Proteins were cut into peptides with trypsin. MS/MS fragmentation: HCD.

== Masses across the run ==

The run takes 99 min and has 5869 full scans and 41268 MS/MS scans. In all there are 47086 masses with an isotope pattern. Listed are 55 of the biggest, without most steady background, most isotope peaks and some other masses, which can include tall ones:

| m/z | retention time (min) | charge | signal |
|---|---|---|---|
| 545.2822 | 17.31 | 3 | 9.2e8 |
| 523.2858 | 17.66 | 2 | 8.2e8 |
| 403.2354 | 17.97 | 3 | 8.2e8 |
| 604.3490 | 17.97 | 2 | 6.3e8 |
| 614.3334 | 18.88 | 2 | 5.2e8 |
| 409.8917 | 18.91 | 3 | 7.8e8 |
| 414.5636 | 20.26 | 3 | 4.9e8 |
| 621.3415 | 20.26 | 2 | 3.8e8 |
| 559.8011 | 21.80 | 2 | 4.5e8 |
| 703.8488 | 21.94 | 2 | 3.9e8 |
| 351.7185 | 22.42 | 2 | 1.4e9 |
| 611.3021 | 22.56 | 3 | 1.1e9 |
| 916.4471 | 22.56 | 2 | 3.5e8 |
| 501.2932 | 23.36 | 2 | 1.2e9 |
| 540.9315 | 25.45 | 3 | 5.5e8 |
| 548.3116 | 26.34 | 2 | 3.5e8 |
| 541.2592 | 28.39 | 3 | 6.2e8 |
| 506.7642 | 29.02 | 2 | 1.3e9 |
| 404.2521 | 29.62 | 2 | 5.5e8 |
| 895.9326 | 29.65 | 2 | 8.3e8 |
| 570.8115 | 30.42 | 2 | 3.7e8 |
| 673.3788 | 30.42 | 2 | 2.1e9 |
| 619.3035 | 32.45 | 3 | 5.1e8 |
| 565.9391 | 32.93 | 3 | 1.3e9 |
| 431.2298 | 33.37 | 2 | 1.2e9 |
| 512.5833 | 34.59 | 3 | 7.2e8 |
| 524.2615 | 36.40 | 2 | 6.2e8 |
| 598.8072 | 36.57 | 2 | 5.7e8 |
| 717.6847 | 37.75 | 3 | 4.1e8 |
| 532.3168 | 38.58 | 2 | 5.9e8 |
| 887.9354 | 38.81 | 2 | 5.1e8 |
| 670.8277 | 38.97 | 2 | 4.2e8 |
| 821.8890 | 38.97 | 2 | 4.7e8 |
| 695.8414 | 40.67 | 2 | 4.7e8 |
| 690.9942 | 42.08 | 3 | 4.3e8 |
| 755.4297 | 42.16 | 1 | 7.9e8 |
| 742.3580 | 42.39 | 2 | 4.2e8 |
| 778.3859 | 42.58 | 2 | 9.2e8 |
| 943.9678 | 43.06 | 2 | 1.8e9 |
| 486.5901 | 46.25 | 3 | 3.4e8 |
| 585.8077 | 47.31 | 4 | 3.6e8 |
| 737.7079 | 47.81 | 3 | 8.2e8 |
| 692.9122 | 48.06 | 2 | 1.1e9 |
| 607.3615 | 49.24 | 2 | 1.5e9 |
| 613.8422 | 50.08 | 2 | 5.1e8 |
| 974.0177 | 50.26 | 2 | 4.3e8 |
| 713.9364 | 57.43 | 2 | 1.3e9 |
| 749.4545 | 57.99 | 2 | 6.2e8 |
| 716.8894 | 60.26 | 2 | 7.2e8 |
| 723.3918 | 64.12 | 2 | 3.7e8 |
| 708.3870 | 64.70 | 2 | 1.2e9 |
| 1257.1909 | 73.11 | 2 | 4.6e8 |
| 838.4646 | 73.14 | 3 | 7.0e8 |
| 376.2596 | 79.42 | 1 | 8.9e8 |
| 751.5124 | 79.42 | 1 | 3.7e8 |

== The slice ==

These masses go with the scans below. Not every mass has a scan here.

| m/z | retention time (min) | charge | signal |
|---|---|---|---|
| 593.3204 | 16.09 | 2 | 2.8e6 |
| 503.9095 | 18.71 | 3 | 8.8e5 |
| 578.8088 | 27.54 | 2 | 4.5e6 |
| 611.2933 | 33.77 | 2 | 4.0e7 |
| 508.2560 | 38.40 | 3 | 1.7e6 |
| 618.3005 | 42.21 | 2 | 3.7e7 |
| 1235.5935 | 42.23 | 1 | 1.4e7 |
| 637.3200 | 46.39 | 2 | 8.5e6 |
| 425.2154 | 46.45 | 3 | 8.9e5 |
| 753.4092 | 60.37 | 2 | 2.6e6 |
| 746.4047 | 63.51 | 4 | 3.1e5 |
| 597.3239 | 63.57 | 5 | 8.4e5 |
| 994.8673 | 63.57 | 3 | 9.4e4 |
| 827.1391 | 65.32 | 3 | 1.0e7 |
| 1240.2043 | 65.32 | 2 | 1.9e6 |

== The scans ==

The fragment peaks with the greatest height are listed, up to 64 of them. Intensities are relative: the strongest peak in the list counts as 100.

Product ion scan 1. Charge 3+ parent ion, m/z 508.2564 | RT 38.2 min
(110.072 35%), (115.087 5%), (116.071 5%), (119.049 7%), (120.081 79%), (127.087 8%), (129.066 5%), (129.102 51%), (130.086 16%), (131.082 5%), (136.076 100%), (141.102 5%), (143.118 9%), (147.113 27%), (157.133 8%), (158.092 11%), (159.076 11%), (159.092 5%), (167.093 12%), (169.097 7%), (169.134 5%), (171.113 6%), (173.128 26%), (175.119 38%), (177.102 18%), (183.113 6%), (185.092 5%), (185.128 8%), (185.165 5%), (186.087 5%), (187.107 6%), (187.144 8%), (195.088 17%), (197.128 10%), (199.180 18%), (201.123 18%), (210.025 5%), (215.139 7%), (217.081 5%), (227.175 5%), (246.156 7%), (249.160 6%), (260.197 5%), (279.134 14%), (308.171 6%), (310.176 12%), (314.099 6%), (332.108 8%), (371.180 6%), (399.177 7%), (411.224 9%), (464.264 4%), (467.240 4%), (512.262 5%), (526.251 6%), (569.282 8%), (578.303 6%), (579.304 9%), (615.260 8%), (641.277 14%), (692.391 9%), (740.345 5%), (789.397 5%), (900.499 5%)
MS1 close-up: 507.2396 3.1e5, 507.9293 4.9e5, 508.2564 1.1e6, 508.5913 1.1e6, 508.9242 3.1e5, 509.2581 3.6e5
Peptide candidates:
1. GFGHIGITVDDTYK | 99%
Annotated peaks: 136.076 Imm-Y, 120.081 Imm-F, 129.102 y1-H2O+, 110.072 Imm-H, 147.113 y1+, 173.128 int. TV-CO, 201.123 int. TV, 177.102 a2+, 195.088 int. GH, 130.086 y1-NH3+, 641.277 y5+, 167.093 int. GH-CO, 310.176 y2+, 197.128 int. IT-H2O, 143.118 int. IG-CO, 411.224 y3+, 187.144 int. IT-CO, 569.282 b6+, 332.108 int. DDT, 399.177 b4+, 215.139 int. IT, 526.251 y4+, 308.171 int. GHI, 314.099 int. DDT-H2O, 171.113 int. IG, 371.180 a4+, 183.113 int. TV-H2O, 512.262 b5+, 740.345 y6+, 217.081 int. DT

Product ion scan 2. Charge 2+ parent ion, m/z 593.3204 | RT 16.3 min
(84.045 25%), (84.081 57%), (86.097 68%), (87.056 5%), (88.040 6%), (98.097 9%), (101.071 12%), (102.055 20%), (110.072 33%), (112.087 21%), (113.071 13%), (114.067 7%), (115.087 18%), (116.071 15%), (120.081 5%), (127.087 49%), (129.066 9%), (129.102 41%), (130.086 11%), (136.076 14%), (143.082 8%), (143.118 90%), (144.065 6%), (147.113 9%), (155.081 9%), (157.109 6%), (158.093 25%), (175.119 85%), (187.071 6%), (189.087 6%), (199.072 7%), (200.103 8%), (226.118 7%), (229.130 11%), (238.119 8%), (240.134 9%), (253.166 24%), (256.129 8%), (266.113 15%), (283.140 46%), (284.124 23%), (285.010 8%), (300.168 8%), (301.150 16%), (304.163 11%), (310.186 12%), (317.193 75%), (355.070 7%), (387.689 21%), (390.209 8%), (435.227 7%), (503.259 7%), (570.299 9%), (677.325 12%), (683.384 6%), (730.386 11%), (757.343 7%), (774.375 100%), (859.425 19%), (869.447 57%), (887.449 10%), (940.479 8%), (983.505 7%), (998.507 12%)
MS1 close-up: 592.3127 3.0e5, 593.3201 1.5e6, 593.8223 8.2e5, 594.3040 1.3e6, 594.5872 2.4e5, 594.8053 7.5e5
Peptide candidates:
1. [Carbamidomethyl]-IRENIADAAR | 60%
Annotated peaks: 143.118 a1+, 175.119 y1+, 317.193 y3+, 86.097 Imm-L/I, 869.447 b7+, 84.045 Imm-E-H2O, 158.093 y1-NH3+, 112.087 Imm-R-NH3, 102.055 Imm-E, 859.425 y8+, 998.507 y9-NH3+, 310.186 b2-NH3+, 730.386 y7+, 229.130 y2-NH3+, 570.299 b4+, 940.479 b8+, 300.168 y3-NH3+, 503.259 y5+, 435.227 b7++, 683.384 b5+, 88.040 Imm-D, 157.109 y1-H2O+, 87.056 Imm-N

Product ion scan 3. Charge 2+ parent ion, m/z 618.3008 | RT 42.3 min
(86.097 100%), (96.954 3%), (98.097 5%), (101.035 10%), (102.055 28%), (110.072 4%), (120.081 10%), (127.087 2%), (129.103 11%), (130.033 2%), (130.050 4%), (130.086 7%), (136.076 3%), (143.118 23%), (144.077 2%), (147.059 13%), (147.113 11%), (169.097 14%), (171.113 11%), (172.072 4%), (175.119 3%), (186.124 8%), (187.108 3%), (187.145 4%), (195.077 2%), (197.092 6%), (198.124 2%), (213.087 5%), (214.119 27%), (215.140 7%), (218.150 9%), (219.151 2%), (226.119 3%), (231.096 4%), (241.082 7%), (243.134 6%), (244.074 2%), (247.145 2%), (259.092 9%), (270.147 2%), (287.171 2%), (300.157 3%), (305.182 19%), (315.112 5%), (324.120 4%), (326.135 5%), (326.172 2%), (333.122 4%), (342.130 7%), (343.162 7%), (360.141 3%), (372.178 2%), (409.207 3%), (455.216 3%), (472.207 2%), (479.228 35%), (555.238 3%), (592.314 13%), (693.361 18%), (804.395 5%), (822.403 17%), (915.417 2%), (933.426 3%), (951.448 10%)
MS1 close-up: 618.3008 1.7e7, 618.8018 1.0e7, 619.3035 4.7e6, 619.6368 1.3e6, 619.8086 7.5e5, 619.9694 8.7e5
Peptide candidates:
1. NGLEETIC[Propionamide]SAK | 90%
Annotated peaks: 86.097 Imm-L/I, 479.228 y4+, 102.055 Imm-E, 143.118 int. GL-CO, 305.182 y3+, 693.361 y6+, 822.403 y7+, 592.314 y5+, 147.113 y1+, 171.113 int. GL, 129.103 y1-H2O+, 951.448 y8+, 218.150 y2+, 259.092 int. EE, 215.140 int. TI, 130.086 y1-NH3+, 342.130 int. EET-H2O, 241.082 int. EE-H2O, 243.134 int. LE, 213.087 int. ET-H2O, 315.112 int. C[Propionamide]SA-H2O, 804.395 y7-H2O+, 333.122 int. C[Propionamide]SA, 231.096 int. ET, 187.145 int. TI-CO, 172.072 b2+, 933.426 y8-H2O+, 360.141 int. EET, 300.157 int. GLE, 144.077 a2+, 287.171 y3-H2O+, 372.178 int. LEE

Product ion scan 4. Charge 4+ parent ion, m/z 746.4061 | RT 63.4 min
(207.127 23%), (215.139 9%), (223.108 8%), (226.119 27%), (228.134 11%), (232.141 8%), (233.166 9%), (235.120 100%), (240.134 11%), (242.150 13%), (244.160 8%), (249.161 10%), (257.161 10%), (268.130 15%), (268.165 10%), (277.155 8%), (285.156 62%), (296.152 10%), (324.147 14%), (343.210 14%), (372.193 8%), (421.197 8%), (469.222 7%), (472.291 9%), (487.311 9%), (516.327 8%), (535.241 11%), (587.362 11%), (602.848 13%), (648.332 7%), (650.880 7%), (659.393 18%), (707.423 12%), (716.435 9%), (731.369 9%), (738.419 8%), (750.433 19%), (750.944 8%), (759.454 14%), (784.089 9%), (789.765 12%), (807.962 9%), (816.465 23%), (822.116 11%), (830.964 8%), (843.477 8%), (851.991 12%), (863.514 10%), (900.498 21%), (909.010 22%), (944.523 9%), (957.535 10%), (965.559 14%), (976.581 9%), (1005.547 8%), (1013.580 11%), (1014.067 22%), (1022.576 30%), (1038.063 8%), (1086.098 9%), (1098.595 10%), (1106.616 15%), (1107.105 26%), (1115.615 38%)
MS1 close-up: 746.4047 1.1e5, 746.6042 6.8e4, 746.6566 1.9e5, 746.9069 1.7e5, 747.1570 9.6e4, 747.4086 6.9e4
Peptide candidates:
1. NGIYAPHWNINANSLLYVIRGEGRVR | 90%
Annotated peaks: 235.120 int. PH, 285.156 b3+, 1115.615 y19++, 1022.576 y18++, 1107.105 y19-NH3++, 816.465 y14++, 1014.067 y18-NH3++, 909.010 y16++, 900.498 y16-NH3++, 659.393 y11++, 268.130 b3-NH3+, 1106.616 y19-H2O++, 759.454 y13++, 324.147 int. HW, 965.559 y17++, 602.848 y10++, 851.991 y15++, 707.423 y12-NH3++, 535.241 int. PHWN, 228.134 int. NI, 822.116 y21+++, 1013.580 y18-H2O++, 257.161 a3+, 249.161 int. IY-CO, 296.152 int. HW-CO, 807.962 y14-NH3++, 487.311 y4+, 843.477 y15-NH3++, 421.197 int. PHW, 244.160 y4++, 277.155 int. IY, 750.944 y13-NH3++, 650.880 y11-NH3++, 469.222 int. YAPH

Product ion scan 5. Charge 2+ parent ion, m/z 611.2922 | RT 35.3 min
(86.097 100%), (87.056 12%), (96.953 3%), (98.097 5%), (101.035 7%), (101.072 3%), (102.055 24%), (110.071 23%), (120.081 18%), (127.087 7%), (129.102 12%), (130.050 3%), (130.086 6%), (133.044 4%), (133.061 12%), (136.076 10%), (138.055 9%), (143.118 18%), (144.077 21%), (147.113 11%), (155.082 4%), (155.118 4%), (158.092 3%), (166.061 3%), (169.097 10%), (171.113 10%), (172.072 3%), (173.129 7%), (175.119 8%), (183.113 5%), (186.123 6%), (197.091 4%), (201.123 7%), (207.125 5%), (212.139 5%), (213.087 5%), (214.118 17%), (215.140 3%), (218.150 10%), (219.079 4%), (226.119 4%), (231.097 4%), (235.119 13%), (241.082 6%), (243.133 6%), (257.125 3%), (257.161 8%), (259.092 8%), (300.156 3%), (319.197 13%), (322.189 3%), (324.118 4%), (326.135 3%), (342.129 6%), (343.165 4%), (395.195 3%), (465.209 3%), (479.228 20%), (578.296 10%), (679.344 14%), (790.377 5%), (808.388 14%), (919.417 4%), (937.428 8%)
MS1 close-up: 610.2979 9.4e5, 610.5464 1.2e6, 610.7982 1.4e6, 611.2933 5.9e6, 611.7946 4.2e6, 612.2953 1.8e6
Compared with scan 3, this peptide measures about 14.02 Da lighter. The peaks in common include that scan's b2+, y1+ and y2+. Moved by the same mass: that scan's y4+ to 465.209, y5+ to 578.296, y6+ to 679.344, y7+ to 808.388, y8+ to 937.428.
Peptide candidates:
1. NGLEETIC[Carbamidomethyl]SAK | 99%
Annotated peaks: 86.097 Imm-L/I, 102.055 Imm-E, 144.077 a2+, 679.344 y6+, 808.388 y7+, 129.102 y1-H2O+, 87.056 a1+, 147.113 y1+, 218.150 y2+, 578.296 y5+, 937.428 y8+, 257.161 a3+, 201.123 y2-NH3+, 130.086 y1-NH3+, 790.377 y7-H2O+, 133.044 Imm-C(cam), 919.417 y8-H2O+, 465.209 y4+, 172.072 b2+, 300.156 int. GLE

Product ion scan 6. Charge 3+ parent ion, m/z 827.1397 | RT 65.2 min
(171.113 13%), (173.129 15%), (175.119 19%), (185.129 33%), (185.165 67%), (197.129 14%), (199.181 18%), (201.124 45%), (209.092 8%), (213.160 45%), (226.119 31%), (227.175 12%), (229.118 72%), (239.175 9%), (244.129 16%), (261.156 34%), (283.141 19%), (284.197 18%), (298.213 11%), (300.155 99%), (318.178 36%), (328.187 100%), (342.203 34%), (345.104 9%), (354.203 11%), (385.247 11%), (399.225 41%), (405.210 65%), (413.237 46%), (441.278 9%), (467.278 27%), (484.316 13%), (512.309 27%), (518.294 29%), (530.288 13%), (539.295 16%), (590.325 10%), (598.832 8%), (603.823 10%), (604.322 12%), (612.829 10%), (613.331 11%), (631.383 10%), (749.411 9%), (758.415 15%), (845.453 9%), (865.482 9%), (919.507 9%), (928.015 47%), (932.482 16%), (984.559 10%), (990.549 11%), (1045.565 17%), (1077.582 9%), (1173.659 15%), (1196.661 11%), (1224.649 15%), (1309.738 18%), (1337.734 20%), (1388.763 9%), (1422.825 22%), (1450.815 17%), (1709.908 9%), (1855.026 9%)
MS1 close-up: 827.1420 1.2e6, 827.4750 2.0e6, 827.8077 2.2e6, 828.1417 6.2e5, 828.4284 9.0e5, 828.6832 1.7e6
Peptide candidates:
1. VLDLAIPVNRPGQLQSFLLSGNK | 99%
Annotated peaks: 328.187 b3+, 300.155 int. DLA, 185.165 a2+, 405.210 y4+, 928.015 y17++, 413.237 int. LDLA, 213.160 b2+, 318.178 y3+, 342.203 int. LDL, 261.156 y2+, 518.294 y5+, 512.309 b5+, 283.141 int. PGQ, 244.129 y2-NH3+, 484.316 a5+, 298.213 int. LAI, 631.383 y6+, 984.559 y18++, 865.482 y8+, 1388.763 y13+, 1855.026 y17+, 919.507 y17-NH3++

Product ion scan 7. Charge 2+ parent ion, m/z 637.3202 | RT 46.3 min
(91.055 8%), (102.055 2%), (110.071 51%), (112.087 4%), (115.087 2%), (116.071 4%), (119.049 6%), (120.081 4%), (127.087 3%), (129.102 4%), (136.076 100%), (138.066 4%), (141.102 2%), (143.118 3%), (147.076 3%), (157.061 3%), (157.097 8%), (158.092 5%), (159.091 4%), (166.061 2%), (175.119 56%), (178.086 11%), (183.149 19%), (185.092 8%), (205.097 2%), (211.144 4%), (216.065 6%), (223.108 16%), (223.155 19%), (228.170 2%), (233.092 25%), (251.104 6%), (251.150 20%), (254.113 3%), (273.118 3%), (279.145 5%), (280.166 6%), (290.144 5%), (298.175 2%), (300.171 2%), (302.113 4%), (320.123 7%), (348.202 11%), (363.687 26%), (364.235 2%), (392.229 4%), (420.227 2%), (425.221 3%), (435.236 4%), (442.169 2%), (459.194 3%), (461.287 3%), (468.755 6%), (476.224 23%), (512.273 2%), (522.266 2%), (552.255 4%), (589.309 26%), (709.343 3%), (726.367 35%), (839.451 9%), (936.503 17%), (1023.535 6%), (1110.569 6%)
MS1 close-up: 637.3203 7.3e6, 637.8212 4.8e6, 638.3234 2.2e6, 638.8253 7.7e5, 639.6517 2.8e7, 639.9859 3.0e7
Peptide candidates:
1. YSSPIHIWDR | 99%
Annotated peaks: 136.076 Imm-Y, 175.119 y1+, 110.071 Imm-H, 726.367 y5+, 589.309 y4+, 363.687 y5++, 233.092 b2-H2O+, 476.224 y3+, 251.150 int. IH, 183.149 int. PI-CO, 223.155 int. IH-CO, 936.503 y7+, 223.108 a2+, 348.202 int. PIH, 839.451 y6+, 185.092 int. SP, 157.097 int. SP-CO, 320.123 b3-H2O+, 280.166 int. SPI-H2O, 1023.535 y8+, 251.104 b2+, 1110.569 y9+, 468.755 y7++, 290.144 y2+, 158.092 y1-NH3+, 112.087 Imm-R-NH3, 211.144 int. PI, 159.091 Imm-W, 302.113 int. WD, 435.236 int. SPIH, 552.255 int. HIWD, 273.118 y2-NH3+, 459.194 y3-NH3+, 709.343 y5-NH3+, 461.287 int. PIHI, 420.227 y6++, 364.235 int. IHI, 512.273 y8++, 300.171 int. IW, 298.175 int. SPI

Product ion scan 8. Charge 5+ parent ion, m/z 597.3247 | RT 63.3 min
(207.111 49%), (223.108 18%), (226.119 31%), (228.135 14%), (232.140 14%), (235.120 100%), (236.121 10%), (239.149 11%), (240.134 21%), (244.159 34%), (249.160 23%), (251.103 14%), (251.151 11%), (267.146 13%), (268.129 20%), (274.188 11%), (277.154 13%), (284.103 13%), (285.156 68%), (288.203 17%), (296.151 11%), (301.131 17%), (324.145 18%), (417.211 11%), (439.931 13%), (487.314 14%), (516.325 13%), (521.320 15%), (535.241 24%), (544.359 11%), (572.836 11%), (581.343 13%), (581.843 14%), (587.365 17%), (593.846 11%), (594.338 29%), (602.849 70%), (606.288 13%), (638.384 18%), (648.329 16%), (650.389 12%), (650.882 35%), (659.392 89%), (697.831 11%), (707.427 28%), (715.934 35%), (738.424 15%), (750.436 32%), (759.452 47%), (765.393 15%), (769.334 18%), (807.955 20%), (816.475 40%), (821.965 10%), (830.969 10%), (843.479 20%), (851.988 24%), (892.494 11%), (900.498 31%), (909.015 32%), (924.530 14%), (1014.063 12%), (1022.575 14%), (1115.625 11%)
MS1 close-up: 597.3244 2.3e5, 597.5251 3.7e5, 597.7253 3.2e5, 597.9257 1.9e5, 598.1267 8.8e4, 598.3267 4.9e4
The same neutral mass as scan 4, at another charge and at about the same time. The peaks in common include scan 4's y10++, y11++, y13++, y14++, y15++, y16++, y18++ and y19++.
Peptide candidates:
1. NGIYAPHWNINANSLLYVIRGEGRVR | 99%
Annotated peaks: 235.120 int. PH, 659.392 y11++, 602.849 y10++, 285.156 b3+, 759.452 y13++, 816.475 y14++, 715.934 y12++, 650.882 y11-NH3++, 244.159 y4++, 909.015 y16++, 900.498 y16-NH3++, 594.338 y10-NH3++, 707.427 y12-NH3++, 535.241 int. PHWN, 851.988 y15++, 249.160 int. IY-CO, 807.955 y14-NH3++, 843.479 y15-NH3++, 268.129 b3-NH3+, 324.145 int. HW, 301.131 int. WN, 648.329 int. PHWNI, 521.320 y9++, 228.135 int. NI, 1022.575 y18++, 487.314 y4+, 277.154 int. IY, 439.931 y11+++, 267.146 b3-H2O+, 650.389 y11-H2O++, 1014.063 y18-NH3++, 593.846 y10-H2O++, 1115.625 y19++, 274.188 y2+, 296.151 int. HW-CO

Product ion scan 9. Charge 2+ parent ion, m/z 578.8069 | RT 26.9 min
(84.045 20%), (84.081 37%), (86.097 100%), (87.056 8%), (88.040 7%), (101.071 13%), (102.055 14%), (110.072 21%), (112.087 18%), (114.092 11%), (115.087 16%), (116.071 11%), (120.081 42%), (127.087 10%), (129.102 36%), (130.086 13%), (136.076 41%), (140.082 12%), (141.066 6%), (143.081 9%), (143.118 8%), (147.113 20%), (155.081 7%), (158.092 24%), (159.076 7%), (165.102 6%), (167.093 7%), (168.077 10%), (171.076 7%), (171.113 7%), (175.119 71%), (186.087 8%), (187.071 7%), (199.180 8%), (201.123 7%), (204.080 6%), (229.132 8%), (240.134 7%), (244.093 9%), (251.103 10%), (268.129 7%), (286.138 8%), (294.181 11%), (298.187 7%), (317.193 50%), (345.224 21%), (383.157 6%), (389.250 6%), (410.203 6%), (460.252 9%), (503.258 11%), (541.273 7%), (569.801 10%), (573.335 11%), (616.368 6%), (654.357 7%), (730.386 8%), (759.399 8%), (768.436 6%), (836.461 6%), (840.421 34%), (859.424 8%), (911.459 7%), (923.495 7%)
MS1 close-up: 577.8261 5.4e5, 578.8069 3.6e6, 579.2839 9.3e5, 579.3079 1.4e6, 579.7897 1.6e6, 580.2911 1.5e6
Peptide candidates:
1. [Formyl]-IRENIADAAR | 75%
Annotated peaks: 86.097 Imm-L/I, 175.119 y1+, 317.193 y3+, 840.421 b7+, 158.092 y1-NH3+, 84.045 Imm-E-H2O, 112.087 Imm-R-NH3, 102.055 Imm-E, 114.092 a1+, 503.258 y5+, 569.801 parent-H2O++, 87.056 Imm-N, 730.386 y7+, 229.132 y2-NH3+, 859.424 y8+, 541.273 b4+, 298.187 b2+, 654.357 b5+, 911.459 b8+, 88.040 Imm-D, 410.203 b3-NH3+

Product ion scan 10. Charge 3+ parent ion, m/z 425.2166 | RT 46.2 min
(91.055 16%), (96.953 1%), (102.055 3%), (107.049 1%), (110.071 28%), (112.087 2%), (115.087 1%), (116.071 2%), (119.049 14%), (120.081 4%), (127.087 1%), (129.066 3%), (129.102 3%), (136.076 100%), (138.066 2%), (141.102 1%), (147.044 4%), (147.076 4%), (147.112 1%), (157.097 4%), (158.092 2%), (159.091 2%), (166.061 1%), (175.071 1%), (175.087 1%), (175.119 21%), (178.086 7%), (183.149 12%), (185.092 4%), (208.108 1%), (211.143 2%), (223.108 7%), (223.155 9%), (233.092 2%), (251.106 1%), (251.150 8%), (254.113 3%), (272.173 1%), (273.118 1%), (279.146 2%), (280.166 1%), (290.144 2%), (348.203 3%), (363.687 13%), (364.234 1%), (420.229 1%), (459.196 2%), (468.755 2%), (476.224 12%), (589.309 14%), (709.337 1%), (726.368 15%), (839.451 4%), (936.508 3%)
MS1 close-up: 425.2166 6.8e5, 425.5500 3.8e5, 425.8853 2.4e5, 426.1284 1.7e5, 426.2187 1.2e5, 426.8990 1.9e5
The same neutral mass as scan 7, in a different charge state and at about the same time. Shared peaks include that scan's y3+, y4+, y5+, y5++, y6+, y6++, y7+ and y7++.
Peptide candidates:
1. YSSPIHIWDR | 99%
Annotated peaks: 136.076 Imm-Y, 110.071 Imm-H, 175.119 y1+, 726.368 y5+, 589.309 y4+, 363.687 y5++, 476.224 y3+, 183.149 int. PI-CO, 223.155 int. IH-CO, 251.150 int. IH, 223.108 a2+, 147.076 int. SS-CO, 157.097 int. SP-CO, 839.451 y6+, 185.092 int. SP, 348.203 int. PIH, 936.508 y7+, 112.087 Imm-R-NH3, 290.144 y2+, 159.091 Imm-W, 158.092 y1-NH3+, 459.196 y3-NH3+, 468.755 y7++, 211.143 int. PI, 233.092 b2-H2O+, 273.118 y2-NH3+, 175.071 int. SS, 420.229 y6++, 364.234 int. IHI, 709.337 y5-NH3+, 251.106 b2+

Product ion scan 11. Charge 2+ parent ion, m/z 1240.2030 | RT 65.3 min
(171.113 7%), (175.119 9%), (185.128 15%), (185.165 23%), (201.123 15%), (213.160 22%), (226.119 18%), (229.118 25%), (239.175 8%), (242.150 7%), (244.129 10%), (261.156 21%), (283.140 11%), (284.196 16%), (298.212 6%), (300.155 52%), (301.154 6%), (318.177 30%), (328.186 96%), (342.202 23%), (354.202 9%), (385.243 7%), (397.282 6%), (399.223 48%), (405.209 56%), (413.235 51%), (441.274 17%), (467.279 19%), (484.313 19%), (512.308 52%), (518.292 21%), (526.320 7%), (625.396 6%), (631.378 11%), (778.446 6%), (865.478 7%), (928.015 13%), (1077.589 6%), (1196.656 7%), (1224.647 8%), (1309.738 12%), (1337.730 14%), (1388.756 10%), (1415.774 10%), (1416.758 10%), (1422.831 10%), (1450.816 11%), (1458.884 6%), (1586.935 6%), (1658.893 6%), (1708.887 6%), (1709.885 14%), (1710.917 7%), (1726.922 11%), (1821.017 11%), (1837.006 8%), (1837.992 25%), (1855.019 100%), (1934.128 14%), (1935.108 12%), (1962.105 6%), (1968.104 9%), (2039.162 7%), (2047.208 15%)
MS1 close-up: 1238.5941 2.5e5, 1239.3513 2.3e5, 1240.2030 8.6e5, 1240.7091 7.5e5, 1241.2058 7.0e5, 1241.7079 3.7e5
The same neutral mass as scan 6, in a different charge state and at about the same time. The peaks in common include that scan's y3+, y4+, y5+, y6+, y8+, y13+, y17+ and y17++.
Peptide candidates:
1. VLDLAIPVNRPGQLQSFLLSGNK | 99%
Annotated peaks: 1855.019 y17+, 328.186 b3+, 405.209 y4+, 512.308 b5+, 300.155 int. DLA, 318.177 y3+, 229.118 int. LD, 1837.992 y17-NH3+, 342.202 int. LDL, 185.165 a2+, 213.160 b2+, 261.156 y2+, 518.292 y5+, 484.313 a5+, 441.274 b4+, 185.128 int. LA, 201.123 int. LS, 1934.128 a18+, 928.015 y17++, 283.140 int. PGQ, 631.378 y6+, 1388.756 y13+, 244.129 y2-NH3+, 1968.104 y18+, 1837.006 y17-H2O+, 242.150 int. QL, 865.478 y8+, 625.396 b6+, 301.154 y3-NH3+, 1658.893 y15+, 778.446 y7+, 1962.105 b18+, 298.212 int. LAI

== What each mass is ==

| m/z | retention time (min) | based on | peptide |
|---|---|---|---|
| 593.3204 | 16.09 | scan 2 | [Carbamidomethyl]-IRENIADAAR (uncertain) |
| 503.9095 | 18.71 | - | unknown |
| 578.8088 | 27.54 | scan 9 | [Formyl]-IRENIADAAR (uncertain) |
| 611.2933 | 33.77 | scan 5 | NGLEETIC[Carbamidomethyl]SAK |
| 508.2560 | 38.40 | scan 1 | GFGHIGITVDDTYK |
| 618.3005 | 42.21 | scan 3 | NGLEETIC[Propionamide]SAK |
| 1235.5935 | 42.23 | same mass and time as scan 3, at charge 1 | NGLEETIC[Propionamide]SAK |
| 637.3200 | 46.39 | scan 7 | YSSPIHIWDR |
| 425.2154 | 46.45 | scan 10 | YSSPIHIWDR |
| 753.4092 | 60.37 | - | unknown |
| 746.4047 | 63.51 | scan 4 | NGIYAPHWNINANSLLYVIRGEGRVR |
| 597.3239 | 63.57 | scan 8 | NGIYAPHWNINANSLLYVIRGEGRVR |
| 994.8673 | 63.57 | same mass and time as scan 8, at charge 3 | NGIYAPHWNINANSLLYVIRGEGRVR |
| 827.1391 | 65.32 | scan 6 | VLDLAIPVNRPGQLQSFLLSGNK |
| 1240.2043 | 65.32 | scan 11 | VLDLAIPVNRPGQLQSFLLSGNK |